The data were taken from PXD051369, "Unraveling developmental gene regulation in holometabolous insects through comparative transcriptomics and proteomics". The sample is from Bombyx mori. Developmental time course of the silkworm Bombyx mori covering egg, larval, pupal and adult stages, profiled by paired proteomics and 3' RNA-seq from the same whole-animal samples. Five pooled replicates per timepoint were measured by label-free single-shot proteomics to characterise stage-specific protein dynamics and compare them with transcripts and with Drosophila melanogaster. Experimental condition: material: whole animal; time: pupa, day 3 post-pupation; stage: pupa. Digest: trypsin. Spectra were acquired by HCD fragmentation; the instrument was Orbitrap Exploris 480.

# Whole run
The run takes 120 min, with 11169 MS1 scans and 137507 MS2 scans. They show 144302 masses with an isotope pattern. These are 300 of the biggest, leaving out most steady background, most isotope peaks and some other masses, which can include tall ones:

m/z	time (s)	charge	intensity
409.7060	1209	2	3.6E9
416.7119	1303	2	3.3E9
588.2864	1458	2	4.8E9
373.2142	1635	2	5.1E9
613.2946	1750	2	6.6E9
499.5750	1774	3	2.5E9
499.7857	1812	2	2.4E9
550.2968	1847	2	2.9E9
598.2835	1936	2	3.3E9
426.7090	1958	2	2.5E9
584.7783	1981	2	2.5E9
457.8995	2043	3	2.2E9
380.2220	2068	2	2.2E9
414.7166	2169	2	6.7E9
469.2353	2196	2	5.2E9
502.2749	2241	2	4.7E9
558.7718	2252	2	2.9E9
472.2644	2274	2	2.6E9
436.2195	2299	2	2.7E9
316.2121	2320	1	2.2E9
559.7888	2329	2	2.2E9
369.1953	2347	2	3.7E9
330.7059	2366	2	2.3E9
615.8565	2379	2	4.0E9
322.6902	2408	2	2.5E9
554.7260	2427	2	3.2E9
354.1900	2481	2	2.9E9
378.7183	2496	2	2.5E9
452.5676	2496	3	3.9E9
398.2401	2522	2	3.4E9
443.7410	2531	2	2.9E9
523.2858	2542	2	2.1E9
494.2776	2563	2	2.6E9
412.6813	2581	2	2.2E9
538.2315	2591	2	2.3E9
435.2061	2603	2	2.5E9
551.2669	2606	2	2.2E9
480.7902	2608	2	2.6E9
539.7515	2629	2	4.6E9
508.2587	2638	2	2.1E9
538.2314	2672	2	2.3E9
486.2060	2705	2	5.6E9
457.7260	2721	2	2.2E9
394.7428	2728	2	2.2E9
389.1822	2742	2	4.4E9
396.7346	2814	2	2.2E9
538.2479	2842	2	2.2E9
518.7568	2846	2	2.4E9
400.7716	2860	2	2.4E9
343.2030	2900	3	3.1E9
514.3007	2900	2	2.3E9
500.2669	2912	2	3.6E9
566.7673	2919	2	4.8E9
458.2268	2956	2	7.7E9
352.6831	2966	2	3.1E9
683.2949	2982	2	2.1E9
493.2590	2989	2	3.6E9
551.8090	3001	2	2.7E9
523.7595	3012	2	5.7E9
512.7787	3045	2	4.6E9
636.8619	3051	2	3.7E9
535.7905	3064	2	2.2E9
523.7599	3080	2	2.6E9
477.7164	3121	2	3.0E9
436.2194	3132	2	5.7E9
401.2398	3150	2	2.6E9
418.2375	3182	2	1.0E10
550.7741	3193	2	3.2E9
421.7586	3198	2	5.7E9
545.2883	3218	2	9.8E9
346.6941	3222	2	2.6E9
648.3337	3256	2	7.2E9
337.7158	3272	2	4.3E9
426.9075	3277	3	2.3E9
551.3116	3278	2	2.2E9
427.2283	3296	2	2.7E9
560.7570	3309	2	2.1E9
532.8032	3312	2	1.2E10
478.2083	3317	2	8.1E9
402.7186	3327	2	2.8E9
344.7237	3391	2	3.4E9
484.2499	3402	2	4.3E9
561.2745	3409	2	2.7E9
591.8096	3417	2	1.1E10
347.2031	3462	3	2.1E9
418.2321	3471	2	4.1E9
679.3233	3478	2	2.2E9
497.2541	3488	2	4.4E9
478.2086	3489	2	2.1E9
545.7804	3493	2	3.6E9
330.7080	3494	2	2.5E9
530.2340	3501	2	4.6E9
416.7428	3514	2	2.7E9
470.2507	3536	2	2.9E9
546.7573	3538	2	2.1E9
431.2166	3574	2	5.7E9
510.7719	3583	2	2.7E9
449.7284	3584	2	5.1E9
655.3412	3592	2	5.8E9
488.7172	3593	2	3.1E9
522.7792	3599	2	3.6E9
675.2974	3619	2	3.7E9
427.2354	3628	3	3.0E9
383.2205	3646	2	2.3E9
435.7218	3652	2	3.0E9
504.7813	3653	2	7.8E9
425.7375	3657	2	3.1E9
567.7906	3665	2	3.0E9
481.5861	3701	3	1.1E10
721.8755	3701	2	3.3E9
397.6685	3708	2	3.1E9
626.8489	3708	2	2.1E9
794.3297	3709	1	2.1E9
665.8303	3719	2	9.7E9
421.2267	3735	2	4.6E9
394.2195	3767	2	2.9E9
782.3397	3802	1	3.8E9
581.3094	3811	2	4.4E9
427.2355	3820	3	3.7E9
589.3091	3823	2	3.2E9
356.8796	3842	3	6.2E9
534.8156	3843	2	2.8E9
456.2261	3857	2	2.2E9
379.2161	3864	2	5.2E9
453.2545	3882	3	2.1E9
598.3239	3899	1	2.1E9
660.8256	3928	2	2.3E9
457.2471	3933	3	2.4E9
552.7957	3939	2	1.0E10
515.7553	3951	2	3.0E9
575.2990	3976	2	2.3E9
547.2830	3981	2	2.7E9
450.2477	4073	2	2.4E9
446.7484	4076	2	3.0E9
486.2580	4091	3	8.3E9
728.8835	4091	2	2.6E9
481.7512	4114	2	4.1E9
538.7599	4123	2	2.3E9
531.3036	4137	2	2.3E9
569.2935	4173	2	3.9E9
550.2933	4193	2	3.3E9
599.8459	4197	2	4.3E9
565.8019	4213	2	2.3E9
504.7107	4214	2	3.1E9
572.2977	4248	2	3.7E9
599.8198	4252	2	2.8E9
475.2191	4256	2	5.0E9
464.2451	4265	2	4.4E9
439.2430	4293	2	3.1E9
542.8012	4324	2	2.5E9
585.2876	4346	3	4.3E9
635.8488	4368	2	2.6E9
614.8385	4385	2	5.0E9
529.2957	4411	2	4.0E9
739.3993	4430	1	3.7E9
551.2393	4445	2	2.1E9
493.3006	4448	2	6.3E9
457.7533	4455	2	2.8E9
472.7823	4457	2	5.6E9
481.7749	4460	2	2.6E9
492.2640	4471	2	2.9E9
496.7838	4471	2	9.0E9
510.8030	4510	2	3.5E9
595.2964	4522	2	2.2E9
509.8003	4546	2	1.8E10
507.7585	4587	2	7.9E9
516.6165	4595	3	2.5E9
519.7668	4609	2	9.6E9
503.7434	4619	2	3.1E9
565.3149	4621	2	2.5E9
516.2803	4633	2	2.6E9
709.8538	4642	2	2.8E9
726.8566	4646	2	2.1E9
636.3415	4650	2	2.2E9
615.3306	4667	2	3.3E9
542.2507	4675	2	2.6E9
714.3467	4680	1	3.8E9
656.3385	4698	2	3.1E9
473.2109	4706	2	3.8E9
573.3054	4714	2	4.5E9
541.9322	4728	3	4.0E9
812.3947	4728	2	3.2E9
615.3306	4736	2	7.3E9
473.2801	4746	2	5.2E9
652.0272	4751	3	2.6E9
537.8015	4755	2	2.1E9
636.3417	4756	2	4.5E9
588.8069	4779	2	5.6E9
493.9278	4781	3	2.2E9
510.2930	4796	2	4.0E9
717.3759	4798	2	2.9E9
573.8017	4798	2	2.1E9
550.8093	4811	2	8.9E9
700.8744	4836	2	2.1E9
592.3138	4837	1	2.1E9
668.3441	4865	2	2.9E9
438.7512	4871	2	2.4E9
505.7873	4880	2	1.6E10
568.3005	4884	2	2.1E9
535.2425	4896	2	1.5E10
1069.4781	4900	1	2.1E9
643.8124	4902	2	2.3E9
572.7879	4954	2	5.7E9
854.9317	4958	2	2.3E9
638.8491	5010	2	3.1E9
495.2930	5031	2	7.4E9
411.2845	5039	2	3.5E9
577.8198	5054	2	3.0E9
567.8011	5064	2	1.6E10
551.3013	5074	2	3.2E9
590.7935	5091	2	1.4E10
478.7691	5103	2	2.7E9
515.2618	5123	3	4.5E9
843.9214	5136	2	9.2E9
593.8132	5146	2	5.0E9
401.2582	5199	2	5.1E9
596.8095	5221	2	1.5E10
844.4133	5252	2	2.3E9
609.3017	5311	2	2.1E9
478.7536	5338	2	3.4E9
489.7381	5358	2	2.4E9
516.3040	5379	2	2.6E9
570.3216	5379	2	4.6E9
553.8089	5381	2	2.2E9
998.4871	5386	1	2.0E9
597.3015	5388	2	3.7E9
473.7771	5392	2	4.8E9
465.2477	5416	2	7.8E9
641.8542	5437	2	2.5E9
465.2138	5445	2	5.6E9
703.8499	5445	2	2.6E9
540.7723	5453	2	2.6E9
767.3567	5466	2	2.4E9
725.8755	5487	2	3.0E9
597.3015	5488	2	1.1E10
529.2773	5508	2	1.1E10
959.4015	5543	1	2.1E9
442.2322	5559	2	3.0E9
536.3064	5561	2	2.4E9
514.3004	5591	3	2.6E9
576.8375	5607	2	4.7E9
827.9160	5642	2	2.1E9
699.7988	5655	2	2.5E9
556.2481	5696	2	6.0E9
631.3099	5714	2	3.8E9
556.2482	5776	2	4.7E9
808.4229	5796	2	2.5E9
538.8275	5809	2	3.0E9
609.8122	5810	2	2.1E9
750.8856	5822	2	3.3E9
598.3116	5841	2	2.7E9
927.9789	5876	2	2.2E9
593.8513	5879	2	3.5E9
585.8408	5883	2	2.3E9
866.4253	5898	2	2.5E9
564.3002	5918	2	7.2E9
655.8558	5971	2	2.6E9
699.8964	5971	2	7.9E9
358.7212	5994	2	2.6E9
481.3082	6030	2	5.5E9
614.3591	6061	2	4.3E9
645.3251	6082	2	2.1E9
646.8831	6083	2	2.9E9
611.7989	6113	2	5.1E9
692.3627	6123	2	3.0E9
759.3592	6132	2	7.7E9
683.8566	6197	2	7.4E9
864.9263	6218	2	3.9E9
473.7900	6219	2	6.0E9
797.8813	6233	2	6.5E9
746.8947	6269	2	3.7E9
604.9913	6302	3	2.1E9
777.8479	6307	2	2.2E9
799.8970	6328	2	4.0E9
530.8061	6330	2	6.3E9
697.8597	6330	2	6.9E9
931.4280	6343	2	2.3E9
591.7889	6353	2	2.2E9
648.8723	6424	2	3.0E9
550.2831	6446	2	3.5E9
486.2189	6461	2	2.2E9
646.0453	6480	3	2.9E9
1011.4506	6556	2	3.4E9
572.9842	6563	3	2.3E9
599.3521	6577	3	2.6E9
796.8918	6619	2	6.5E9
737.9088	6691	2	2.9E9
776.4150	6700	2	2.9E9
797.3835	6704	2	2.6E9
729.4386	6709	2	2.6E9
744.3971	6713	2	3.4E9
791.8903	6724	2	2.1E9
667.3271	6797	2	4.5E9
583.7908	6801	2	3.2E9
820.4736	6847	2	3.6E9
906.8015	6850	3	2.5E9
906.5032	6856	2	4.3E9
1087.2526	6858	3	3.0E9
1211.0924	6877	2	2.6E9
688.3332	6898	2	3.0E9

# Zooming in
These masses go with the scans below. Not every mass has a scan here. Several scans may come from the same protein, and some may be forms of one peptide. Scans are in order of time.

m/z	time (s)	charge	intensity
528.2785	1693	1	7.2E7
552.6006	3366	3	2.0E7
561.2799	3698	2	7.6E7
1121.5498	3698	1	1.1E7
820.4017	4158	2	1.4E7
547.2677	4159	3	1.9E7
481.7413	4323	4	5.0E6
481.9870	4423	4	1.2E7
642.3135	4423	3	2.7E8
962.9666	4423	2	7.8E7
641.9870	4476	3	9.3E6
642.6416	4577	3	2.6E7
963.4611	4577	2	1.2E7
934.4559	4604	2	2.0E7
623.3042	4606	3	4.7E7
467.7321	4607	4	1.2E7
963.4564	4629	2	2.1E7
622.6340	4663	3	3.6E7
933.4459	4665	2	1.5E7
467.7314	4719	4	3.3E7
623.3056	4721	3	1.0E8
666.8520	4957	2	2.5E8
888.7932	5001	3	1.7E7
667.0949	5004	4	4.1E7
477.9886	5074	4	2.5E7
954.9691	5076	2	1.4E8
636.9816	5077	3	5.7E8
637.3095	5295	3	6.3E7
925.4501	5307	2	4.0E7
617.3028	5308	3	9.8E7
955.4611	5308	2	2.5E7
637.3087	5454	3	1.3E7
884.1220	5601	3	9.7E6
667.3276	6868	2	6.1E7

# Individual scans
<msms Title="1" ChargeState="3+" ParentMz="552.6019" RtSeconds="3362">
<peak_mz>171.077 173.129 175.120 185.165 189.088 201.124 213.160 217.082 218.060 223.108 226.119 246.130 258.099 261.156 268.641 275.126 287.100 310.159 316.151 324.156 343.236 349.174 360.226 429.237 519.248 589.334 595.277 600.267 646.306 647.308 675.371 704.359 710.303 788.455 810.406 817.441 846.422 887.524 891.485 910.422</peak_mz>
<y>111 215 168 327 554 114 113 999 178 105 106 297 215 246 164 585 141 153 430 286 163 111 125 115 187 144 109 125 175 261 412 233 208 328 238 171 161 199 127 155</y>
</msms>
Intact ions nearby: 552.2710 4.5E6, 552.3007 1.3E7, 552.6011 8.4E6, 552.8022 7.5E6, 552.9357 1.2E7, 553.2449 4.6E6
Assignments: 349.174 is y3, 595.277 is y5, 710.303 is y6, 910.422 is y8, 275.126 is b2, 519.248 is b4, 647.308 is b5, 324.156 is b5²⁺, 646.306 is y6-CH4SO, 846.422 is y8-CH4SO, 316.151 is SID internal
Rank 1: HHPFQVSIDVM[+15.9949]SDK (very strong, 99%)

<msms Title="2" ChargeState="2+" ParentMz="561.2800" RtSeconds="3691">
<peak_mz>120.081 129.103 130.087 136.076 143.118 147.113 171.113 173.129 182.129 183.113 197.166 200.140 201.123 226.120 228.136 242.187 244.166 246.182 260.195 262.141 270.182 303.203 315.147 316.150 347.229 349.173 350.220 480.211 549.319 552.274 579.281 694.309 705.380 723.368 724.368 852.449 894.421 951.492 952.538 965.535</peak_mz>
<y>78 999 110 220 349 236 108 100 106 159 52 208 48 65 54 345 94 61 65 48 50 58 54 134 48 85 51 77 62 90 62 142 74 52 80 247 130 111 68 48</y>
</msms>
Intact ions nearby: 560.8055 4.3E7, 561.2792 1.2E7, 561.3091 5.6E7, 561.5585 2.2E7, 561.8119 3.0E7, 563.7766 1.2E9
Assignments: 147.113 is y1, 262.141 is y2, 349.173 is y3, 480.211 is y4, 579.281 is y5, 694.309 is y6, 894.421 is y8, 228.136 is b2, 129.103 is y1-H2O, 130.087 is y1-NH3, 200.140 is a2, 552.274 is p-H2O²⁺, 316.150 is SID internal
Rank 1: QVSIDVMSDK (very strong, 99%)

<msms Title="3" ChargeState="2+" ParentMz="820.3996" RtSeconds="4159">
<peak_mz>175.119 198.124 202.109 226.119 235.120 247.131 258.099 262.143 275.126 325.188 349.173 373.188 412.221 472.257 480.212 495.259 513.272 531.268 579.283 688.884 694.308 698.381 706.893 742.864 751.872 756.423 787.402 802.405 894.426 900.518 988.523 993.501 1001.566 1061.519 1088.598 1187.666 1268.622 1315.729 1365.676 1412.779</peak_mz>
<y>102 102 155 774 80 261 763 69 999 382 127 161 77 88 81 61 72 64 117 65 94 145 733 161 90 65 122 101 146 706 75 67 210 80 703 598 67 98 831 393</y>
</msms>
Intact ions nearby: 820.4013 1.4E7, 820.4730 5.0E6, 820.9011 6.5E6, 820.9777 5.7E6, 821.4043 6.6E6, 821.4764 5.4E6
Relative to scan 1, the neutral mass is about 16.00 Da lighter. Recurring here: scan 1's b2 and y3. Moved by the same mass: that scan's y5 to 579.283, y6 to 694.308, y8 to 894.426.
Assignments: 262.143 is y2, 349.173 is y3, 480.212 is y4, 579.283 is y5, 694.308 is y6, 894.426 is y8, 993.501 is y9, 1268.622 is y11, 1365.676 is y12, 751.872 is y13²⁺, 275.126 is b2, 1061.519 is b9, 531.268 is b9²⁺, 742.864 is y13-H2O²⁺, 247.131 is a2, 373.188 is PFQ internal, 472.257 is PFQV internal
Rank 1: HHPFQVSIDVMSDK (very strong, 99%)

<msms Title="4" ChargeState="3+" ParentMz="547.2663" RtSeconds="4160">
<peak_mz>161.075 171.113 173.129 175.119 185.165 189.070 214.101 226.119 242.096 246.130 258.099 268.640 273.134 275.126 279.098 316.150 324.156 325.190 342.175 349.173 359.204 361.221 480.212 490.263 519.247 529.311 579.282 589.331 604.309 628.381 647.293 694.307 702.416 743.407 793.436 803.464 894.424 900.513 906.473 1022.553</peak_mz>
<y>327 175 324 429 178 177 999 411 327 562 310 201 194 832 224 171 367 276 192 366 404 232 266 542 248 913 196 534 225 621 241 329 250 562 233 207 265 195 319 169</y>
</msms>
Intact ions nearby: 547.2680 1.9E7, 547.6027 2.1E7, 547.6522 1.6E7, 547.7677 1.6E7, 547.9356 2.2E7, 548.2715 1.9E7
The same neutral mass as scan 3, in a different charge state and at about the same time. The peaks in common include scan 3's b2, y3, y4, y5, y6 and y8.
Assignments: 349.173 is y3, 480.212 is y4, 579.282 is y5, 694.307 is y6, 894.424 is y8, 275.126 is b2, 519.247 is b4, 324.156 is b5²⁺, 316.150 is SID internal
Rank 1: HHPFQVSIDVMSDK (very strong, 99%)

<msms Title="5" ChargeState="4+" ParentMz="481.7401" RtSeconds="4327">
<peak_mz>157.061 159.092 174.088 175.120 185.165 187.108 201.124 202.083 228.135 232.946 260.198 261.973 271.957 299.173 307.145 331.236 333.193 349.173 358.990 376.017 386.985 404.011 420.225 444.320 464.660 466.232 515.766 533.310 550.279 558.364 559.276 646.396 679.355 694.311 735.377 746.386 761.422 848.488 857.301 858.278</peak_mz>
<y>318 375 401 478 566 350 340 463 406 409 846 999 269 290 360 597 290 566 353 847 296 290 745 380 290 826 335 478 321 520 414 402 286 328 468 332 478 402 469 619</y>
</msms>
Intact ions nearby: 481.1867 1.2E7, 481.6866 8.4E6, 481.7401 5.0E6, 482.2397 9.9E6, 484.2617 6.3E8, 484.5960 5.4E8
Assignments: no ion series assigned
Rank 1: no reliable match

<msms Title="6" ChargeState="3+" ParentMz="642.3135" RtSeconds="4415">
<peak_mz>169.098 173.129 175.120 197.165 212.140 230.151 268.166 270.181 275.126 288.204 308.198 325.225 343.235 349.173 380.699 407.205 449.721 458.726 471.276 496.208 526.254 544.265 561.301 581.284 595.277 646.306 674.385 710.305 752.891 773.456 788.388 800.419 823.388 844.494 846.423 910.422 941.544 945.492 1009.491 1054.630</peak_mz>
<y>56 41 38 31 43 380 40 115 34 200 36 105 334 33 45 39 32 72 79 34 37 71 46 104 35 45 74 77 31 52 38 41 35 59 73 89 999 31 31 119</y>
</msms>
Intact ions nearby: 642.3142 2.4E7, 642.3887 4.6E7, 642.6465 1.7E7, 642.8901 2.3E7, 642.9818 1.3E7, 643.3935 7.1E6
Against scan 1, the neutral mass is about 269.13 Da heavier. The peaks in common include scan 1's y3, y5, y6 and y8. Shifted by that mass, divided by the ion's charge: that scan's b2 to 544.265 (b4 here), b4 to 788.388 (b6 here), b5²⁺ to 458.726 (b7²⁺ here).
Assignments: 349.173 is y3, 496.208 is y4, 595.277 is y5, 710.305 is y6, 823.388 is y7, 910.422 is y8, 1009.491 is y9, 407.205 is b3, 544.265 is b4, 788.388 is b6, 458.726 is b7²⁺, 646.306 is y6-CH4SO, 846.423 is y8-CH4SO, 945.492 is y9-CH4SO, 526.254 is b4-H2O, 449.721 is b7-H2O²⁺
Rank 1: [+42.0106]-LNHHPFQVSIDVM[+15.9949]SDK (moderate, 80%)

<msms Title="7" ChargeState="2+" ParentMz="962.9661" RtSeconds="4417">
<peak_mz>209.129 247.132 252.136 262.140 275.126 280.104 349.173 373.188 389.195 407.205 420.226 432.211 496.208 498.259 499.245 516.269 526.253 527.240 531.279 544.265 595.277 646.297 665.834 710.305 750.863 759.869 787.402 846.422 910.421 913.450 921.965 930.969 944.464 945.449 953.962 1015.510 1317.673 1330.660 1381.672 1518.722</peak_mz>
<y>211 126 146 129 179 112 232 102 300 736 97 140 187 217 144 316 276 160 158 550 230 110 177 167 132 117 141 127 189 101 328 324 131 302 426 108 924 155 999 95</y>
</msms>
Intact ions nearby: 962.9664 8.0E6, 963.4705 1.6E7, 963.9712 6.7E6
Assignments: 262.140 is y2, 349.173 is y3, 496.208 is y4, 595.277 is y5, 710.305 is y6, 910.421 is y8, 1381.672 is y12, 1518.722 is y13, 759.869 is y13²⁺, 407.205 is b3, 544.265 is b4, 1015.510 is b8, 1330.660 is b11, 665.834 is b11²⁺, 432.211 is y4-CH4SO, 531.279 is y5-CH4SO, 846.422 is y8-CH4SO, 1317.673 is y12-CH4SO, 750.863 is y13-H2O²⁺, 252.136 is b2-H2O, 389.195 is b3-H2O, 526.253 is b4-H2O, 527.240 is b4-NH3, 516.269 is a4, 930.969 is p-CH4SO²⁺, 953.962 is p-H2O²⁺, 247.132 is HH-CO internal, 275.126 is HH internal, 373.188 is PFQ internal
Rank 1: [+42.0106]-LNHHPFQVSIDVM[+15.9949]SDK (weak, 40%)

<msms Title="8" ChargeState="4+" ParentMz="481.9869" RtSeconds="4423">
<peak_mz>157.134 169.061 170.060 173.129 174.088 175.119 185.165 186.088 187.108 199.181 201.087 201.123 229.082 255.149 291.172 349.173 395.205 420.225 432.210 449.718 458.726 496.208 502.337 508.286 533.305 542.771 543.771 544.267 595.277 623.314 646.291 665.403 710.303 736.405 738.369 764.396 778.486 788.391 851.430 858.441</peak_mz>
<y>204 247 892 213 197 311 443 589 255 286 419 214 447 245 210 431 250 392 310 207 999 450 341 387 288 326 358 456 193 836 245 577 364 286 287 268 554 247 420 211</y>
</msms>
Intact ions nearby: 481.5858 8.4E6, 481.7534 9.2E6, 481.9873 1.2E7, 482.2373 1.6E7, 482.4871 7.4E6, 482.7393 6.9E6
Assignments: 349.173 is y3, 496.208 is y4, 595.277 is y5, 710.303 is y6, 544.267 is b4, 788.391 is b6, 458.726 is b7²⁺, 432.210 is y4-CH4SO, 449.718 is b7-H2O²⁺, 542.771 is b9-H2O²⁺
Rank 1: [+42.0106]-LNHHPFQVSIDVM[+15.9949]SDK (very weak, 35%)

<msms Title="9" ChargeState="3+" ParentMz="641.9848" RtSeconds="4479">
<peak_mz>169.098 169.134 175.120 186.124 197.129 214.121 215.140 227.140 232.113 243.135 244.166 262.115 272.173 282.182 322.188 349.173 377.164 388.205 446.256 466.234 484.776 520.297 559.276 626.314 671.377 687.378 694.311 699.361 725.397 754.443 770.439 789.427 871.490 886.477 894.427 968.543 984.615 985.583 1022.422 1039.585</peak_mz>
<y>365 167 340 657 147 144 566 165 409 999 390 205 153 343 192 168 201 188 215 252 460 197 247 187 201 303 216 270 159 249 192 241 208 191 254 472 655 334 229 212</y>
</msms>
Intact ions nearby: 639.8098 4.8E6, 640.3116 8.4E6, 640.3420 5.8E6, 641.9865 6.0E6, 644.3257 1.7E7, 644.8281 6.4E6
Assignments: 349.173 is y3, 694.311 is y6, 894.427 is y8, 559.276 is b4, 466.234 is b7²⁺
Rank 1: LNH[+57.0215]HPFQVSIDVMSDK (very weak, 20%); LNHH[+57.0215]PFQVSIDVMSDK (very weak, 15%)
Positional isomers that this scan does not fully resolve.

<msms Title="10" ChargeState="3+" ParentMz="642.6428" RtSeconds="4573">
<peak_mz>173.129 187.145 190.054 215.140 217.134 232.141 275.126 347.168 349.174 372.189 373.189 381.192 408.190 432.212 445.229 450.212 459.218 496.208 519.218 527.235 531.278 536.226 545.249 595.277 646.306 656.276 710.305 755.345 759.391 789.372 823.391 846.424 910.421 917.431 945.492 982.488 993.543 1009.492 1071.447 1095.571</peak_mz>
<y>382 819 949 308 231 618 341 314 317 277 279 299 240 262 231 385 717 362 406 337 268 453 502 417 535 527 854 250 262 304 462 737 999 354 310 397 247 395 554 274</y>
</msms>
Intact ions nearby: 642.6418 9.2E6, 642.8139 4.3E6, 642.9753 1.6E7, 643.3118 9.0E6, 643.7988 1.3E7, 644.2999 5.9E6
Against scan 1, this peptide measures about 270.12 Da heavier. Shared peaks include that scan's y3, y5, y6 and y8. Moved by the same mass, divided by the ion's charge: that scan's b4 to 789.372 (b6 here), b5 to 917.431 (b7 here), b5²⁺ to 459.218 (b7²⁺ here).
Assignments: 349.174 is y3, 496.208 is y4, 595.277 is y5, 710.305 is y6, 823.391 is y7, 910.421 is y8, 1009.492 is y9, 789.372 is b6, 917.431 is b7, 459.218 is b7²⁺, 432.212 is y4-CH4SO, 531.278 is y5-CH4SO, 646.306 is y6-CH4SO, 759.391 is y7-CH4SO, 846.424 is y8-CH4SO, 945.492 is y9-CH4SO, 450.212 is b7-H2O²⁺, 373.189 is PFQ internal
Rank 1: [+43.0058]-LNHHPFQVSIDVM[+15.9949]SDK (moderate, 65%)

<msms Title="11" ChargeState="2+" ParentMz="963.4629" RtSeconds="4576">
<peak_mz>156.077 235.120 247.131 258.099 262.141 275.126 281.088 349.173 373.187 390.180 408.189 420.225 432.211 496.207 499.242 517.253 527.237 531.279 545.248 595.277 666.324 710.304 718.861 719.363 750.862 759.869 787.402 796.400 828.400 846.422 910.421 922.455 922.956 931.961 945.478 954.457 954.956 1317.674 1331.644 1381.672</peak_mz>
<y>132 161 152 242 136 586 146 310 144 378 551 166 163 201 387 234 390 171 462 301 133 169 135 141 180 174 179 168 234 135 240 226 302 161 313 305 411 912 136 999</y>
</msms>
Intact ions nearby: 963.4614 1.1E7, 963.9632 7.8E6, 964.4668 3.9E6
Relative to scan 1, the neutral mass is about 270.13 Da heavier. Shared peaks include scan 1's y3, y5, y6 and y8.
Assignments: 262.141 is y2, 349.173 is y3, 496.207 is y4, 595.277 is y5, 710.304 is y6, 910.421 is y8, 1381.672 is y12, 759.869 is y13²⁺, 828.400 is y14²⁺, 1331.644 is b11, 666.324 is b11²⁺, 432.211 is y4-CH4SO, 531.279 is y5-CH4SO, 846.422 is y8-CH4SO, 1317.674 is y12-CH4SO, 750.862 is y13-H2O²⁺, 796.400 is y14-CH4SO²⁺, 954.457 is p-H2O²⁺, 954.956 is p-NH3²⁺, 235.120 is HP internal, 247.131 is HH-CO internal, 275.126 is HH internal, 373.187 is PFQ internal
Rank 1: [+43.0058]-LNHHPFQVSIDVM[+15.9949]SDK (moderate, 70%)

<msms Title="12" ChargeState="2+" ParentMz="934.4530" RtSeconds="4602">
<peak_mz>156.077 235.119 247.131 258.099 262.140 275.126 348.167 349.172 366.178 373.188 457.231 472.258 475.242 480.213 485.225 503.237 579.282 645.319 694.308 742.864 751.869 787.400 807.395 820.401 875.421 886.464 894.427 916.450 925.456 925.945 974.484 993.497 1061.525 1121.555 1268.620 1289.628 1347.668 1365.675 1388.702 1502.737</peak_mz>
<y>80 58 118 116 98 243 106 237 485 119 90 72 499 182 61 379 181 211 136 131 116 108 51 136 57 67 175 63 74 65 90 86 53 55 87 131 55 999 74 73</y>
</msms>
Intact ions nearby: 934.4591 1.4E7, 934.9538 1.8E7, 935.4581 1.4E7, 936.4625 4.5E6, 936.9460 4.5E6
Against scan 3, the neutral mass is about 228.11 Da heavier. Recurring here: that scan's y4, y5, y6, y8, y9, y11, y12 and y13²⁺. Shifted by that mass, divided by the ion's charge: that scan's b2 to 503.237 (b4 here), b9 to 1289.628 (b11 here), b9²⁺ to 645.319 (b11²⁺ here).
Assignments: 262.140 is y2, 349.172 is y3, 480.213 is y4, 579.282 is y5, 694.308 is y6, 807.395 is y7, 894.427 is y8, 993.497 is y9, 1121.555 is y10, 1268.620 is y11, 1365.675 is y12, 1502.737 is y13, 751.869 is y13²⁺, 820.401 is y14²⁺, 366.178 is b3, 503.237 is b4, 875.421 is b7, 974.484 is b8, 1061.525 is b9, 1289.628 is b11, 645.319 is b11²⁺, 1388.702 is b12, 1347.668 is y12-H2O, 742.864 is y13-H2O²⁺, 348.167 is b3-H2O, 485.225 is b4-H2O, 475.242 is a4, 925.456 is p-H2O²⁺, 925.945 is p-NH3²⁺, 235.119 is HP internal, 247.131 is HH-CO internal, 275.126 is HH internal, 373.188 is PFQ internal, 472.258 is PFQV internal
Rank 1: LN[+0.9840]HHPFQVSIDVMSDK (strong, 95%)

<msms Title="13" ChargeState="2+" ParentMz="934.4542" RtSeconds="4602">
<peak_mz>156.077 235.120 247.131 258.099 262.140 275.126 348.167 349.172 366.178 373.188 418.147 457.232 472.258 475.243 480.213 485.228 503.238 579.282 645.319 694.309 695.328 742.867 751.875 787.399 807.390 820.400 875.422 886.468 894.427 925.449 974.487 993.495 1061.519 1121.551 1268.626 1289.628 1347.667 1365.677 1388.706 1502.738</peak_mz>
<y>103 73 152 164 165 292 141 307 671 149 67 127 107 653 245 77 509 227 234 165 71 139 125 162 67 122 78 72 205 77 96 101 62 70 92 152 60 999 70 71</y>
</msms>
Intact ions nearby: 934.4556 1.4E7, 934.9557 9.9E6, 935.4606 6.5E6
The same precursor as scan 12 and at about the same time. The peaks in common include that scan's y8, y9, y10, y11, y12, y13, y13²⁺ and y14²⁺.
Assignments: 262.140 is y2, 349.172 is y3, 480.213 is y4, 579.282 is y5, 694.309 is y6, 807.390 is y7, 894.427 is y8, 993.495 is y9, 1121.551 is y10, 1268.626 is y11, 1365.677 is y12, 1502.738 is y13, 751.875 is y13²⁺, 820.400 is y14²⁺, 366.178 is b3, 503.238 is b4, 875.422 is b7, 974.487 is b8, 1061.519 is b9, 1289.628 is b11, 645.319 is b11²⁺, 1388.706 is b12, 1347.667 is y12-H2O, 742.867 is y13-H2O²⁺, 348.167 is b3-H2O, 485.228 is b4-H2O, 475.243 is a4, 925.449 is p-H2O²⁺, 235.120 is HP internal, 247.131 is HH-CO internal, 275.126 is HH internal, 373.188 is PFQ internal, 472.258 is PFQV internal
Rank 1: LN[+0.9840]HHPFQVSIDVMSDK (strong, 95%)

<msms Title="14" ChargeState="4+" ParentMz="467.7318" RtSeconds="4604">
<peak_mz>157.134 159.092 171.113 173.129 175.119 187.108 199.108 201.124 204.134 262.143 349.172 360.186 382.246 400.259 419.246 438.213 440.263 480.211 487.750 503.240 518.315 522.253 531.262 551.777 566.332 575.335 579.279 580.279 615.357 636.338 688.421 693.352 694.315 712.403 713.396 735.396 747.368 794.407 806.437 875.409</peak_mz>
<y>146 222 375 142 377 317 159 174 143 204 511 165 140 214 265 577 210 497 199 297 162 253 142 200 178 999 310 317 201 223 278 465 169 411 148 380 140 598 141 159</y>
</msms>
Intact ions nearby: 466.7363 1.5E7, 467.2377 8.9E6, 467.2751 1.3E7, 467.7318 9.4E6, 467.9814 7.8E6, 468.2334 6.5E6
The same neutral mass as scan 13, in a different charge state and at about the same time. The peaks in common include that scan's b4, b7, y2, y3, y4, y5 and y6.
Assignments: 262.143 is y2, 349.172 is y3, 480.211 is y4, 579.279 is y5, 694.315 is y6, 503.240 is b4, 747.368 is b6, 875.409 is b7, 438.213 is b7²⁺, 487.750 is b8²⁺, 531.262 is b9²⁺, 522.253 is b9-H2O²⁺, 201.124 is a2
Rank 1: LN[+0.9840]HHPFQVSIDVMSDK (strong, 95%)

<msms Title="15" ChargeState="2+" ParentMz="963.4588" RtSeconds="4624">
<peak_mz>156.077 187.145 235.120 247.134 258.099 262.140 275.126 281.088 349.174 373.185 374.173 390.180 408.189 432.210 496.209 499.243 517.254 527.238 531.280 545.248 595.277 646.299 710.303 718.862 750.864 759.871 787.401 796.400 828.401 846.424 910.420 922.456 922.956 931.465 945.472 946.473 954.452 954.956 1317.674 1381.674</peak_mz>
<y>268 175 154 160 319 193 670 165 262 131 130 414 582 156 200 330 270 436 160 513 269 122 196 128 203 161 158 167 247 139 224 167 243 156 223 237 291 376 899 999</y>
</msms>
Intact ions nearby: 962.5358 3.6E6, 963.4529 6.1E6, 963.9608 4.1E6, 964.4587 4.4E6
Against scan 1, the neutral mass is about 270.12 Da heavier. Shared peaks include that scan's y3, y5, y6 and y8.
Assignments: 262.140 is y2, 349.174 is y3, 496.209 is y4, 595.277 is y5, 710.303 is y6, 910.420 is y8, 1381.674 is y12, 759.871 is y13²⁺, 828.401 is y14²⁺, 432.210 is y4-CH4SO, 531.280 is y5-CH4SO, 846.424 is y8-CH4SO, 1317.674 is y12-CH4SO, 750.864 is y13-H2O²⁺, 796.400 is y14-CH4SO²⁺, 931.465 is p-CH4SO²⁺, 954.452 is p-H2O²⁺, 954.956 is p-NH3²⁺, 235.120 is HP internal, 275.126 is HH internal
Rank 1: [+43.0058]-LNHHPFQVSIDVM[+15.9949]SDK (moderate, 80%)

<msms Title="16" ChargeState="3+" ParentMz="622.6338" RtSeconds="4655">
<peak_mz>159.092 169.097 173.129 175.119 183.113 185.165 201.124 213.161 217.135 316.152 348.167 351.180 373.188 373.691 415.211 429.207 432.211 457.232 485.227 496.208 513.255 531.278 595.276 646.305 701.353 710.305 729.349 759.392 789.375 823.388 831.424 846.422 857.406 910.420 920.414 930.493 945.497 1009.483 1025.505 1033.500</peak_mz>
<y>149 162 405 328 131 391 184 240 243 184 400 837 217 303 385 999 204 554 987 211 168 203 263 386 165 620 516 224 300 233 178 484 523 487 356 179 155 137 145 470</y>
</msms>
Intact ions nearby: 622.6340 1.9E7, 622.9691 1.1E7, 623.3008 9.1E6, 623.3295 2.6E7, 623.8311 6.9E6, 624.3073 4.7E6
Relative to scan 1, this peptide measures about 210.10 Da heavier. Recurring here: that scan's y5, y6 and y8. Shifted by that mass, divided by the ion's charge: scan 1's b2 to 485.227 (b4 here), b4 to 729.349 (b6 here), b5 to 857.406 (b7 here), b5²⁺ to 429.207 (b7²⁺ here).
Assignments: 496.208 is y4, 595.276 is y5, 710.305 is y6, 823.388 is y7, 910.420 is y8, 1009.483 is y9, 348.167 is b3, 485.227 is b4, 729.349 is b6, 857.406 is b7, 429.207 is b7²⁺, 432.211 is y4-CH4SO, 531.278 is y5-CH4SO, 646.305 is y6-CH4SO, 759.392 is y7-CH4SO, 846.422 is y8-CH4SO, 945.497 is y9-CH4SO, 1025.505 is b9-H2O, 513.255 is b9-H2O²⁺, 183.113 is a2, 457.232 is a4, 701.353 is a6, 173.129 is SI-CO internal, 201.124 is SI internal, 316.152 is SID internal, 373.188 is PFQ internal
Rank 1: LN[-17.0265]HHPFQVSIDVM[+15.9949]SDK (moderate, 70%)

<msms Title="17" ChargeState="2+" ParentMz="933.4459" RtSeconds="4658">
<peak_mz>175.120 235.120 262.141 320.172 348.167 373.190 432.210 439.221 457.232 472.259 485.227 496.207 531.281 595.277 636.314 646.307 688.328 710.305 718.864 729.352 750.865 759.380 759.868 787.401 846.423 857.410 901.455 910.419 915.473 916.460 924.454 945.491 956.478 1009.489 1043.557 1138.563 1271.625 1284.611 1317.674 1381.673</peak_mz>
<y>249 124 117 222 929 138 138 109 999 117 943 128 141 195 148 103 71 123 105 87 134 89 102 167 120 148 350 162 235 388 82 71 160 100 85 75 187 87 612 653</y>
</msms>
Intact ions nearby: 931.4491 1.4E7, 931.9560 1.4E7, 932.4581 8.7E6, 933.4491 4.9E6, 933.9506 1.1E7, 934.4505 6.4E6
Against scan 1, the neutral mass is about 210.09 Da heavier. Shared peaks include scan 1's y5, y6 and y8. Moved by the same mass: that scan's b2 to 485.227 (b4 here), b4 to 729.352 (b6 here), b5 to 857.410 (b7 here).
Assignments: 262.141 is y2, 496.207 is y4, 595.277 is y5, 710.305 is y6, 910.419 is y8, 1009.489 is y9, 1284.611 is y11, 1381.673 is y12, 759.868 is y13²⁺, 348.167 is b3, 485.227 is b4, 729.352 is b6, 857.410 is b7, 956.478 is b8, 1271.625 is b11, 636.314 is b11²⁺, 432.210 is y4-CH4SO, 531.281 is y5-CH4SO, 646.307 is y6-CH4SO, 846.423 is y8-CH4SO, 945.491 is y9-CH4SO, 1317.674 is y12-CH4SO, 320.172 is a3, 457.232 is a4, 901.455 is p-CH4SO²⁺, 235.120 is HP internal, 373.190 is PFQ internal, 472.259 is PFQV internal
Rank 1: LN[-17.0265]HHPFQVSIDVM[+15.9949]SDK (moderate, 70%)

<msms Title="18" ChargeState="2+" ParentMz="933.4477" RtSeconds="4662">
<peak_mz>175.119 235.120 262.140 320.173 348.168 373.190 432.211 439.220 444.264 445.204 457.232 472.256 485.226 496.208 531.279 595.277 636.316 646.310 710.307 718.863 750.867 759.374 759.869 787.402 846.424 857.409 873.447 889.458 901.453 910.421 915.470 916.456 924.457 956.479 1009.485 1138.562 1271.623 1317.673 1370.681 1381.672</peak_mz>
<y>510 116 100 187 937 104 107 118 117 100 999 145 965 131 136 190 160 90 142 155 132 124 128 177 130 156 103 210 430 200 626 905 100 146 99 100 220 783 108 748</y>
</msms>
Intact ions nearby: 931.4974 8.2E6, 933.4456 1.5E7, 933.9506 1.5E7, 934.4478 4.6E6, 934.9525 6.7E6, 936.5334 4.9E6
Compared with scan 1, this peptide measures about 210.10 Da heavier. The peaks in common include that scan's y5, y6 and y8. Moved by the same mass: scan 1's b2 to 485.226 (b4 here), b5 to 857.409 (b7 here).
Assignments: 262.140 is y2, 496.208 is y4, 595.277 is y5, 710.307 is y6, 910.421 is y8, 1009.485 is y9, 1381.672 is y12, 759.869 is y13²⁺, 348.168 is b3, 485.226 is b4, 857.409 is b7, 956.479 is b8, 1271.623 is b11, 636.316 is b11²⁺, 1370.681 is b12, 759.374 is b13²⁺, 432.211 is y4-CH4SO, 531.279 is y5-CH4SO, 646.310 is y6-CH4SO, 846.424 is y8-CH4SO, 1317.673 is y12-CH4SO, 750.867 is y13-H2O²⁺, 320.173 is a3, 457.232 is a4, 901.453 is p-CH4SO²⁺, 235.120 is HP internal, 373.190 is PFQ internal, 472.256 is PFQV internal
Rank 1: LN[-17.0265]HHPFQVSIDVM[+15.9949]SDK (moderate, 70%)

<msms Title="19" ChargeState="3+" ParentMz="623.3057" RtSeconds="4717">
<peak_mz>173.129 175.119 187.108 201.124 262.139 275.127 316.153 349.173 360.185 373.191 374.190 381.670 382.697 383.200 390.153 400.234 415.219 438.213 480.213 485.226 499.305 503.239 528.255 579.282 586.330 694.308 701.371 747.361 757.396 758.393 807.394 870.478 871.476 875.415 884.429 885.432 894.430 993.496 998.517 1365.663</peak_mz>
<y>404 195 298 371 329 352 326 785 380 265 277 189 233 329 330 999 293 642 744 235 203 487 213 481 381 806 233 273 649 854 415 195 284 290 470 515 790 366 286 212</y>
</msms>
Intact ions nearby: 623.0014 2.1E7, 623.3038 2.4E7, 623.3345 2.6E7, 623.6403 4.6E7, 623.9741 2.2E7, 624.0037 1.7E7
The same neutral mass as scan 13, at another charge, but 2 min later. Shared peaks include scan 13's y3, y4, y5, y6, y7, y8, y9 and y12.
Assignments: 262.139 is y2, 349.173 is y3, 480.213 is y4, 579.282 is y5, 694.308 is y6, 807.394 is y7, 894.430 is y8, 993.496 is y9, 1365.663 is y12, 503.239 is b4, 747.361 is b6, 875.415 is b7, 438.213 is b7²⁺, 485.226 is b4-H2O, 201.124 is a2, 187.108 is VS internal, 275.127 is HH internal, 316.153 is SID internal, 390.153 is N[+0.9840]HH internal, 415.219 is VSID internal
Rank 1: LN[+0.9840]HHPFQVSIDVMSDK (strong, 95%)

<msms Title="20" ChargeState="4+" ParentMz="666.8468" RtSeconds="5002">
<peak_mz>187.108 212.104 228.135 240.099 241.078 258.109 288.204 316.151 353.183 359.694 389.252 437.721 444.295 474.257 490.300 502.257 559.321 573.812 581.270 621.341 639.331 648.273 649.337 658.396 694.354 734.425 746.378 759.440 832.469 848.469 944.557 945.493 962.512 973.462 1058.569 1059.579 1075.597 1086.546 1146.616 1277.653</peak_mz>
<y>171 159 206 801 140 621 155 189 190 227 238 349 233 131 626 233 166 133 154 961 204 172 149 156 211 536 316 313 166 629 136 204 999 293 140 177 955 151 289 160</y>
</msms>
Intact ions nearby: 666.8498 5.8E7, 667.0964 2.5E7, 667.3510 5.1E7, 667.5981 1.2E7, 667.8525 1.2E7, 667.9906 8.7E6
Assignments: 444.295 is y4, 559.321 is y5, 658.396 is y6, 759.440 is y7, 944.557 is y8, 1059.579 is y9, 1146.616 is y10, 573.812 is y10²⁺, 1277.653 is y11, 639.331 is y11²⁺, 228.135 is b2, 502.257 is b4, 746.378 is b6, 437.721 is b7²⁺, 694.354 is b12²⁺, 474.257 is a4, 316.151 is SID internal
Rank 1: LNHHPFQVSIDVMSDK[+57.0215]TVDAVVR (strong, 90%)

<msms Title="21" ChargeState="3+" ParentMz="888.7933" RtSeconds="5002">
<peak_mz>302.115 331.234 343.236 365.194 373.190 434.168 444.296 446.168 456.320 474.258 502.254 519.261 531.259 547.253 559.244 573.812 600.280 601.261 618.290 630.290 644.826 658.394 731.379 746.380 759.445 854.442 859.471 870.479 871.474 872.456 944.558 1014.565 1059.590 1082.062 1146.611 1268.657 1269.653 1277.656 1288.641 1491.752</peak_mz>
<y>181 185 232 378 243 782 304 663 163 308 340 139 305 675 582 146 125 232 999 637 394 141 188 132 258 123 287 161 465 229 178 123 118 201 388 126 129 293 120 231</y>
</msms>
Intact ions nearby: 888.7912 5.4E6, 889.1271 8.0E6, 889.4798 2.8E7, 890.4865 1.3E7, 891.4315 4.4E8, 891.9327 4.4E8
Same neutral mass as scan 20, in a different charge state and at about the same time. Shared peaks include that scan's y4, y6, y7, y8, y9, y10, y10²⁺ and y11.
Assignments: 444.296 is y4, 658.394 is y6, 759.445 is y7, 944.558 is y8, 1059.590 is y9, 1146.611 is y10, 573.812 is y10²⁺, 1277.656 is y11, 1491.752 is y13, 1082.062 is y19²⁺, 365.194 is b3, 502.254 is b4, 746.380 is b6, 1288.641 is b11, 644.826 is b11²⁺, 474.258 is a4, 373.190 is PFQ internal
Rank 1: LNHHPFQVSIDVMSDK[+57.0215]TVDAVVR (strong, 90%)

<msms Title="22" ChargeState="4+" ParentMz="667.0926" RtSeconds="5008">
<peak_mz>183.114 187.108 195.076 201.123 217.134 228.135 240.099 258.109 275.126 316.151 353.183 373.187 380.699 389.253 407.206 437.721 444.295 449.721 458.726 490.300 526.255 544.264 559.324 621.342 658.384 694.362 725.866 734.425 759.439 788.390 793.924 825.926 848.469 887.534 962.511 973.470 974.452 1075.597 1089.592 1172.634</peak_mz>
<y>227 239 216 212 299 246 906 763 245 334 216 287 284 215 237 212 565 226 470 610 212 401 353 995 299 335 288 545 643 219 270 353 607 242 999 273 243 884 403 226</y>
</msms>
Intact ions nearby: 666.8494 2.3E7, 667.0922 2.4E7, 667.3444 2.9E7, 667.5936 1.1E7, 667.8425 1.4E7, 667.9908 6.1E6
Relative to scan 20, this peptide measures about 0.98 Da heavier. Shared peaks include that scan's y4, y5, y6 and y7.
Assignments: 444.295 is y4, 559.324 is y5, 658.384 is y6, 759.439 is y7, 887.534 is y8, 1089.592 is y10, 725.866 is y13²⁺, 825.926 is y15²⁺, 407.206 is b3, 544.264 is b4, 788.390 is b6, 458.726 is b7²⁺, 526.255 is b13³⁺, 1172.634 is y11-CH4SO, 793.924 is y15-CH4SO²⁺, 449.721 is b7-H2O²⁺, 316.151 is SID internal, 373.187 is PFQ internal
Rank 1: [+42.0106]-LNHHPFQVSIDVM[+15.9949]SDKTVDAVVR (moderate, 80%)

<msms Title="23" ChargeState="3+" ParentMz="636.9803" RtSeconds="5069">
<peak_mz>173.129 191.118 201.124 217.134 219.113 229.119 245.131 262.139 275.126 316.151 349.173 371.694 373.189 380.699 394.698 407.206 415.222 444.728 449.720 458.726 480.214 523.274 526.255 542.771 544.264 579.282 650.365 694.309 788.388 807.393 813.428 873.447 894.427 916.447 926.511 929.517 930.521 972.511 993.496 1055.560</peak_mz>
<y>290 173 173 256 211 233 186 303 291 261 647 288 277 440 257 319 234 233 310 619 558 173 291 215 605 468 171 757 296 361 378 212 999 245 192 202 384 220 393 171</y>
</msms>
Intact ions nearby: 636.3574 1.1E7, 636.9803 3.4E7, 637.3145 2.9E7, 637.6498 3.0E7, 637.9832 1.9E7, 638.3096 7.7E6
Compared with scan 14, this peptide measures about 41.02 Da heavier. Recurring here: that scan's y2, y3, y4, y5 and y6. Moved by the same mass, divided by the ion's charge: that scan's b4 to 544.264, b6 to 788.388, b7 to 916.447, b7²⁺ to 458.726.
Assignments: 262.139 is y2, 349.173 is y3, 480.214 is y4, 579.282 is y5, 694.309 is y6, 807.393 is y7, 894.427 is y8, 993.496 is y9, 407.206 is b3, 544.264 is b4, 788.388 is b6, 394.698 is b6²⁺, 916.447 is b7, 458.726 is b7²⁺, 526.255 is b4-H2O, 449.720 is b7-H2O²⁺, 542.771 is b9-H2O²⁺, 173.129 is SI-CO internal, 201.124 is SI internal, 217.134 is PF-CO internal, 229.119 is ID internal, 245.131 is PF internal, 275.126 is HH internal, 316.151 is SID internal, 373.189 is PFQ internal, 415.222 is VSID internal
Rank 1: [+42.0106]-LNHHPFQVSIDVMSDK (strong, 85%)

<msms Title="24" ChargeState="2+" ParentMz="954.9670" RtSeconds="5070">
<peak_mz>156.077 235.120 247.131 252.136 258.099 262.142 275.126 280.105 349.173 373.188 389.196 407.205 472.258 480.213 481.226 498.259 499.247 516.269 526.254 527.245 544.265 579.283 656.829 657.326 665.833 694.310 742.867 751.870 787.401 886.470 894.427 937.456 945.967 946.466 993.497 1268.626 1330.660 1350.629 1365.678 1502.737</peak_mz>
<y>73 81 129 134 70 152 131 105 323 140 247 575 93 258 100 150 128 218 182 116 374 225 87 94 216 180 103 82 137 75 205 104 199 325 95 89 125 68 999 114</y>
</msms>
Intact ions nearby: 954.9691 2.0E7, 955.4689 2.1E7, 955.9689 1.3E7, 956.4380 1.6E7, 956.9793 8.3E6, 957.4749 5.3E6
Same neutral mass as scan 23, at another charge and at about the same time. Recurring here: scan 23's b4, y2, y3, y4, y5, y6, y8 and y9.
Assignments: 262.142 is y2, 349.173 is y3, 480.213 is y4, 579.283 is y5, 694.310 is y6, 894.427 is y8, 993.497 is y9, 1268.626 is y11, 1365.678 is y12, 1502.737 is y13, 751.870 is y13²⁺, 407.205 is b3, 544.265 is b4, 1330.660 is b11, 665.833 is b11²⁺, 742.867 is y13-H2O²⁺, 252.136 is b2-H2O, 389.196 is b3-H2O, 526.254 is b4-H2O, 656.829 is b11-H2O²⁺, 657.326 is b11-NH3²⁺, 516.269 is a4, 945.967 is p-H2O²⁺, 946.466 is p-NH3²⁺, 235.120 is HP internal, 247.131 is HH-CO internal, 275.126 is HH internal, 373.188 is PFQ internal, 472.258 is PFQV internal
Rank 1: [+42.0106]-LNHHPFQVSIDVMSDK (weak, 60%)

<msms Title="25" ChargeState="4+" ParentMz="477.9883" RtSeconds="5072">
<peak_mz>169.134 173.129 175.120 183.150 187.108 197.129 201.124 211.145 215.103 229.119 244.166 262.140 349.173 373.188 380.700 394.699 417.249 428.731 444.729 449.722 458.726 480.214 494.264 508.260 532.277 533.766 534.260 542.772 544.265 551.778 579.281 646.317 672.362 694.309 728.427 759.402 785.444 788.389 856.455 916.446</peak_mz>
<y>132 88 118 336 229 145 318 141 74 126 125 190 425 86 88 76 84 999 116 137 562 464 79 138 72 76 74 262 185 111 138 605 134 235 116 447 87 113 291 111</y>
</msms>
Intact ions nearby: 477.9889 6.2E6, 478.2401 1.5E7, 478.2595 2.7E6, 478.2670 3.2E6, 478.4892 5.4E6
The same neutral mass as scan 23, in a different charge state and at about the same time. The peaks in common include that scan's b6²⁺, b7, b7²⁺, y2, y3, y4, y5 and y6.
Assignments: 262.140 is y2, 349.173 is y3, 480.214 is y4, 579.281 is y5, 694.309 is y6, 544.265 is b4, 788.389 is b6, 394.699 is b6²⁺, 916.446 is b7, 458.726 is b7²⁺, 508.260 is b8²⁺, 551.778 is b9²⁺, 449.722 is b7-H2O²⁺, 542.772 is b9-H2O²⁺, 373.188 is PFQ internal
Rank 1: [+42.0106]-LNHHPFQVSIDVMSDK (moderate, 75%)

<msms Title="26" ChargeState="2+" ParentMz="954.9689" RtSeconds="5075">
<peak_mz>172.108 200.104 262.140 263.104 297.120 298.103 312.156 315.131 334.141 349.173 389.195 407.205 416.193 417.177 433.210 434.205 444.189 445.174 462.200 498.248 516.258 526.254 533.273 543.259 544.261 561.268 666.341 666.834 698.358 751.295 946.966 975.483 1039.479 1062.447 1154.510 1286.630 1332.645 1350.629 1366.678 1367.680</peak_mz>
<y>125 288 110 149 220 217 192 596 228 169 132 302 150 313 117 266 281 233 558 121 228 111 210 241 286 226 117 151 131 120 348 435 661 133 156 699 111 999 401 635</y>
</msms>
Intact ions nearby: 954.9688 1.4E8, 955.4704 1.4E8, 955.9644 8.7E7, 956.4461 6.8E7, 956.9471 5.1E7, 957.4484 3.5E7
Assignments: 262.140 is y2, 349.173 is y3, 407.205 is b3, 544.261 is b4, 462.200 is y4-H2O, 975.483 is y9-H2O, 389.195 is b3-H2O, 526.254 is b4-H2O, 543.259 is b9-NH3²⁺
Rank 1: [+42.0106]-LNHHPFQVSIDVMSDK (very weak, 25%)

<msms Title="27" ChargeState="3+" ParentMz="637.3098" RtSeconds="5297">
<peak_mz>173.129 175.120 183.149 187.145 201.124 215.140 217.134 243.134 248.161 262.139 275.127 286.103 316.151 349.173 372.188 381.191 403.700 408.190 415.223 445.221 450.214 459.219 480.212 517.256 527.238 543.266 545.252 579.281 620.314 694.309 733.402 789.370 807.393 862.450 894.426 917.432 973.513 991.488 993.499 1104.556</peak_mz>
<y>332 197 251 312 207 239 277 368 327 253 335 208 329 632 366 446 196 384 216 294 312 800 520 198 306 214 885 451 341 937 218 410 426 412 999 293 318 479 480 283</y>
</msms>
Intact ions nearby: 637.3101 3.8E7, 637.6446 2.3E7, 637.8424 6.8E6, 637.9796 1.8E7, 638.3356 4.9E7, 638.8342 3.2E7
Compared with scan 23, this peptide measures about 0.99 Da heavier. Recurring here: scan 23's y2, y3, y4, y5, y6, y7, y8 and y9. Moved by the same mass, divided by the ion's charge: that scan's b4 to 545.252, b6 to 789.370, b7 to 917.432, b7²⁺ to 459.219.
Assignments: 262.139 is y2, 349.173 is y3, 480.212 is y4, 579.281 is y5, 694.309 is y6, 807.393 is y7, 894.426 is y8, 993.499 is y9, 545.252 is b4, 789.370 is b6, 917.432 is b7, 459.219 is b7²⁺, 527.238 is b4-H2O, 450.214 is b7-H2O²⁺, 543.266 is b9-H2O²⁺, 173.129 is SI-CO internal, 201.124 is SI internal, 275.127 is HH internal, 316.151 is SID internal
Rank 1: [+43.0058]-LNHHPFQVSIDVMSDK (moderate, 80%)

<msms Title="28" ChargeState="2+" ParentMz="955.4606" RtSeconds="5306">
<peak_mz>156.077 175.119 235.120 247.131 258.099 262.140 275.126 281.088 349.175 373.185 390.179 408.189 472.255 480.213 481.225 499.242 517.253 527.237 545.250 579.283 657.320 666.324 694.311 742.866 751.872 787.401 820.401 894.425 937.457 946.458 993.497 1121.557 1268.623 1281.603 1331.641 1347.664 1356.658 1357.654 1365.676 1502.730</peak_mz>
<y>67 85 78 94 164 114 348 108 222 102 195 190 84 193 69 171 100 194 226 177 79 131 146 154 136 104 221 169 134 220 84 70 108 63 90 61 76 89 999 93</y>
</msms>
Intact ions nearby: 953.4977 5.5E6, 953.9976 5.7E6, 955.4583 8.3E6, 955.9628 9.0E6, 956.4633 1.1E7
Against scan 23, this peptide measures about 0.99 Da heavier. Recurring here: that scan's y2, y3, y4, y5, y6, y8 and y9.
Assignments: 262.140 is y2, 349.175 is y3, 480.213 is y4, 579.283 is y5, 694.311 is y6, 894.425 is y8, 993.497 is y9, 1121.557 is y10, 1268.623 is y11, 1365.676 is y12, 1502.730 is y13, 751.872 is y13²⁺, 820.401 is y14²⁺, 1331.641 is b11, 666.324 is b11²⁺, 1347.664 is y12-H2O, 742.866 is y13-H2O²⁺, 657.320 is b11-H2O²⁺, 946.458 is p-H2O²⁺, 235.120 is HP internal, 247.131 is HH-CO internal, 275.126 is HH internal, 373.185 is PFQ internal, 472.255 is PFQV internal
Rank 1: [+43.0058]-LNHHPFQVSIDVMSDK (moderate, 80%)

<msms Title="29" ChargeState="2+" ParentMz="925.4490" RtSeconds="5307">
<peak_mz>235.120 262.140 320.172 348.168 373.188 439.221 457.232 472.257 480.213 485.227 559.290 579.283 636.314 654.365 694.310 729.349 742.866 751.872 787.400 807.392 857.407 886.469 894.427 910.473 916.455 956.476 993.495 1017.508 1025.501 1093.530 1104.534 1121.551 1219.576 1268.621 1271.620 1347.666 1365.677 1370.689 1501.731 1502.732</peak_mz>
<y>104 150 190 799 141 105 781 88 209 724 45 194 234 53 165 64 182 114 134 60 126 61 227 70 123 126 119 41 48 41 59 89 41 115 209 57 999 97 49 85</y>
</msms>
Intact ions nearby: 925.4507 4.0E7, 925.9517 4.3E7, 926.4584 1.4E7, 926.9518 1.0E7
Relative to scan 12, this peptide measures about 18.01 Da lighter. Shared peaks include scan 12's y7, y8, y9, y10, y11, y12, y13 and y13²⁺. Moved by the same mass: scan 12's b3 to 348.168, b4 to 485.227, b7 to 857.407, b8 to 956.476, b11 to 1271.620.
Assignments: 262.140 is y2, 480.213 is y4, 579.283 is y5, 694.310 is y6, 807.392 is y7, 894.427 is y8, 993.495 is y9, 1121.551 is y10, 1268.621 is y11, 1365.677 is y12, 1502.732 is y13, 751.872 is y13²⁺, 348.168 is b3, 485.227 is b4, 729.349 is b6, 857.407 is b7, 956.476 is b8, 1271.620 is b11, 636.314 is b11²⁺, 1370.689 is b12, 1501.731 is b13, 1104.534 is y10-NH3, 1347.666 is y12-H2O, 1025.501 is b9-H2O, 320.172 is a3, 457.232 is a4, 916.455 is p-H2O²⁺, 235.120 is HP internal, 373.188 is PFQ internal, 472.257 is PFQV internal, 559.290 is PFQVS internal
Rank 1: LN[-17.0265]HHPFQVSIDVMSDK (moderate, 70%)

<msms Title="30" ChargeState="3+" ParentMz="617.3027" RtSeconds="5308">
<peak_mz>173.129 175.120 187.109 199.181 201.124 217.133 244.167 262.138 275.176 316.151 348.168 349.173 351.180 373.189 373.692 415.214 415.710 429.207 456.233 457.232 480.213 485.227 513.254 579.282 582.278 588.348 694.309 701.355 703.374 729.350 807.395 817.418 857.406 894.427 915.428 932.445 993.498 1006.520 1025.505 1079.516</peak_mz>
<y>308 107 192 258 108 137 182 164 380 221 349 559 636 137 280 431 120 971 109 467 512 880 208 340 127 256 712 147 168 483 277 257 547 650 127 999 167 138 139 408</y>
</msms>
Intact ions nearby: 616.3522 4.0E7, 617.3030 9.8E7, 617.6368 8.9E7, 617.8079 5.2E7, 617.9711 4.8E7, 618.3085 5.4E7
Relative to scan 12, the neutral mass is about 18.01 Da lighter. Recurring here: scan 12's y2, y3, y4, y5, y6, y7, y8 and y9. Shifted by that mass: that scan's b3 to 348.168, b4 to 485.227, b7 to 857.406.
Assignments: 262.138 is y2, 349.173 is y3, 480.213 is y4, 579.282 is y5, 694.309 is y6, 807.395 is y7, 894.427 is y8, 993.498 is y9, 348.168 is b3, 485.227 is b4, 582.278 is b5, 729.350 is b6, 857.406 is b7, 429.207 is b7²⁺, 1025.505 is b9-H2O, 513.254 is b9-H2O²⁺, 457.232 is a4, 701.355 is a6, 173.129 is SI-CO internal, 187.109 is VS internal, 201.124 is SI internal, 316.151 is SID internal, 373.189 is PFQ internal
Rank 1: LN[-17.0265]HHPFQVSIDVMSDK (moderate, 70%)

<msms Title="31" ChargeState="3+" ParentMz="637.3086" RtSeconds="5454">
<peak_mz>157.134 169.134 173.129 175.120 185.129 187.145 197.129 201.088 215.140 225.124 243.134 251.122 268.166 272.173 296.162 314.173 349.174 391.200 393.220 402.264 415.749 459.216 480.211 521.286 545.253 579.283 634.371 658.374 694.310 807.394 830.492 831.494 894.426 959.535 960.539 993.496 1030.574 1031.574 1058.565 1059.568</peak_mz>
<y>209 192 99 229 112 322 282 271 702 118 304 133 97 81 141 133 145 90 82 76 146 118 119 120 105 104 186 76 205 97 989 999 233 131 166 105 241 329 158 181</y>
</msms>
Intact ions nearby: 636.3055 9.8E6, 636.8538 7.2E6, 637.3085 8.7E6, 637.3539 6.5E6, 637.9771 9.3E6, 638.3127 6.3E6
Assignments: 349.174 is y3, 480.211 is y4, 579.283 is y5, 694.310 is y6, 807.394 is y7, 894.426 is y8, 993.496 is y9, 545.253 is b4
Rank 1: [+43.0058]-LNHHPFQVSIDVMSDK (very weak, 25%)

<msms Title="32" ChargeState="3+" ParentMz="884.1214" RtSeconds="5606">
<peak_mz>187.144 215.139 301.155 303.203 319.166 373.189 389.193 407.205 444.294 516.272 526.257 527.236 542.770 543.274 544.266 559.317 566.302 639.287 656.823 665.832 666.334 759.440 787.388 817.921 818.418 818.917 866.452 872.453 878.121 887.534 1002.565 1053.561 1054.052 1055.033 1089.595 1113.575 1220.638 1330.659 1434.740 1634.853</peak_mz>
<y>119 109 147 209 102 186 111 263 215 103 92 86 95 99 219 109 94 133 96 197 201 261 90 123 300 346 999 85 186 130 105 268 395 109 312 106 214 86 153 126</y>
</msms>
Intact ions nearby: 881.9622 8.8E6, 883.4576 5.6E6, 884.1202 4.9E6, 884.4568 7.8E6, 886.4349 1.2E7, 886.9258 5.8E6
Assignments: 444.294 is y4, 559.317 is y5, 759.440 is y7, 887.534 is y8, 1002.565 is y9, 1089.595 is y10, 1220.638 is y11, 1434.740 is y13, 1634.853 is y15, 817.921 is y15²⁺, 1053.561 is y19²⁺, 666.334 is b11²⁺, 1113.575 is y20-NH3²⁺, 543.274 is b9-H2O²⁺, 878.121 is p-H2O³⁺, 373.189 is PFQ internal
Rank 1: [+43.0058]-LNHHPFQVSIDVMSDKTVDAVVR (weak, 50%)

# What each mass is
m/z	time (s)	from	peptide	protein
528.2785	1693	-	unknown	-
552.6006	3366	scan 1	HHPFQVSIDVM[+15.9949]SDK	SP1
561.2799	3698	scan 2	QVSIDVMSDK	SP1
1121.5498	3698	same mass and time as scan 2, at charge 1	QVSIDVMSDK	SP1
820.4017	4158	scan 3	HHPFQVSIDVMSDK	SP1
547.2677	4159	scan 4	HHPFQVSIDVMSDK	SP1
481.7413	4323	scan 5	unknown	-
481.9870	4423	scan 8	[+42.0106]-LNHHPFQVSIDVM[+15.9949]SDK (only a guess)	SP1, if the peptide is right
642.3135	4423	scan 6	[+42.0106]-LNHHPFQVSIDVM[+15.9949]SDK (uncertain)	SP1, if the peptide is right
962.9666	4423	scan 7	[+42.0106]-LNHHPFQVSIDVM[+15.9949]SDK (only a guess)	SP1, if the peptide is right
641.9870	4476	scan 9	LNH[+57.0215]HPFQVSIDVMSDK (only a guess)	SP1, if the peptide is right
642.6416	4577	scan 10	[+43.0058]-LNHHPFQVSIDVM[+15.9949]SDK (uncertain)	SP1, if the peptide is right
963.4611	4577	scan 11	[+43.0058]-LNHHPFQVSIDVM[+15.9949]SDK (uncertain)	SP1, if the peptide is right
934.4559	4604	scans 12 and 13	LN[+0.9840]HHPFQVSIDVMSDK	SP1
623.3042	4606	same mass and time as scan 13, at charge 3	LN[+0.9840]HHPFQVSIDVMSDK	SP1
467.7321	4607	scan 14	LN[+0.9840]HHPFQVSIDVMSDK	SP1
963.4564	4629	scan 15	[+43.0058]-LNHHPFQVSIDVM[+15.9949]SDK (uncertain)	SP1, if the peptide is right
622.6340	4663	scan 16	LN[-17.0265]HHPFQVSIDVM[+15.9949]SDK (uncertain)	SP1, if the peptide is right
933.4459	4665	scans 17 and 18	LN[-17.0265]HHPFQVSIDVM[+15.9949]SDK (uncertain)	SP1, if the peptide is right
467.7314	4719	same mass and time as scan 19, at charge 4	LN[+0.9840]HHPFQVSIDVMSDK	SP1
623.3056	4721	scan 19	LN[+0.9840]HHPFQVSIDVMSDK	SP1
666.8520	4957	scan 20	LNHHPFQVSIDVMSDK[+57.0215]TVDAVVR	SP1
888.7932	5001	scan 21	LNHHPFQVSIDVMSDK[+57.0215]TVDAVVR	SP1
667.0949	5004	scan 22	[+42.0106]-LNHHPFQVSIDVM[+15.9949]SDKTVDAVVR (uncertain)	SP1, if the peptide is right
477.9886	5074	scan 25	[+42.0106]-LNHHPFQVSIDVMSDK (uncertain)	SP1, if the peptide is right
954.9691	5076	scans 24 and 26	[+42.0106]-LNHHPFQVSIDVMSDK (uncertain)	SP1, if the peptide is right
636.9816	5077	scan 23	[+42.0106]-LNHHPFQVSIDVMSDK	SP1
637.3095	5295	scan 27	[+43.0058]-LNHHPFQVSIDVMSDK (uncertain)	SP1, if the peptide is right
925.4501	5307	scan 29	LN[-17.0265]HHPFQVSIDVMSDK (uncertain)	SP1, if the peptide is right
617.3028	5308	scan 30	LN[-17.0265]HHPFQVSIDVMSDK (uncertain)	SP1, if the peptide is right
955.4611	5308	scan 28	[+43.0058]-LNHHPFQVSIDVMSDK (uncertain)	SP1, if the peptide is right
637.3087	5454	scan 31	[+43.0058]-LNHHPFQVSIDVMSDK (only a guess)	SP1, if the peptide is right
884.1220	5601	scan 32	[+43.0058]-LNHHPFQVSIDVMSDKTVDAVVR (only a guess)	SP1, if the peptide is right
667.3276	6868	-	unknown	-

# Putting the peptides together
- Scans 1, 2, 3, 4, 12, 13, 14, 19, 20, 21 and 23: 4 peptides of Sex-specific storage-protein 1 (SP1, P09179). These scans cover residues 508-530 of its 747 residues. Scans 6, 7, 8, 9, 10, 11, 15, 16, 17, 18, 22, 24, 25, 26, 27, 28, 29, 30, 31 and 32 may belong here too.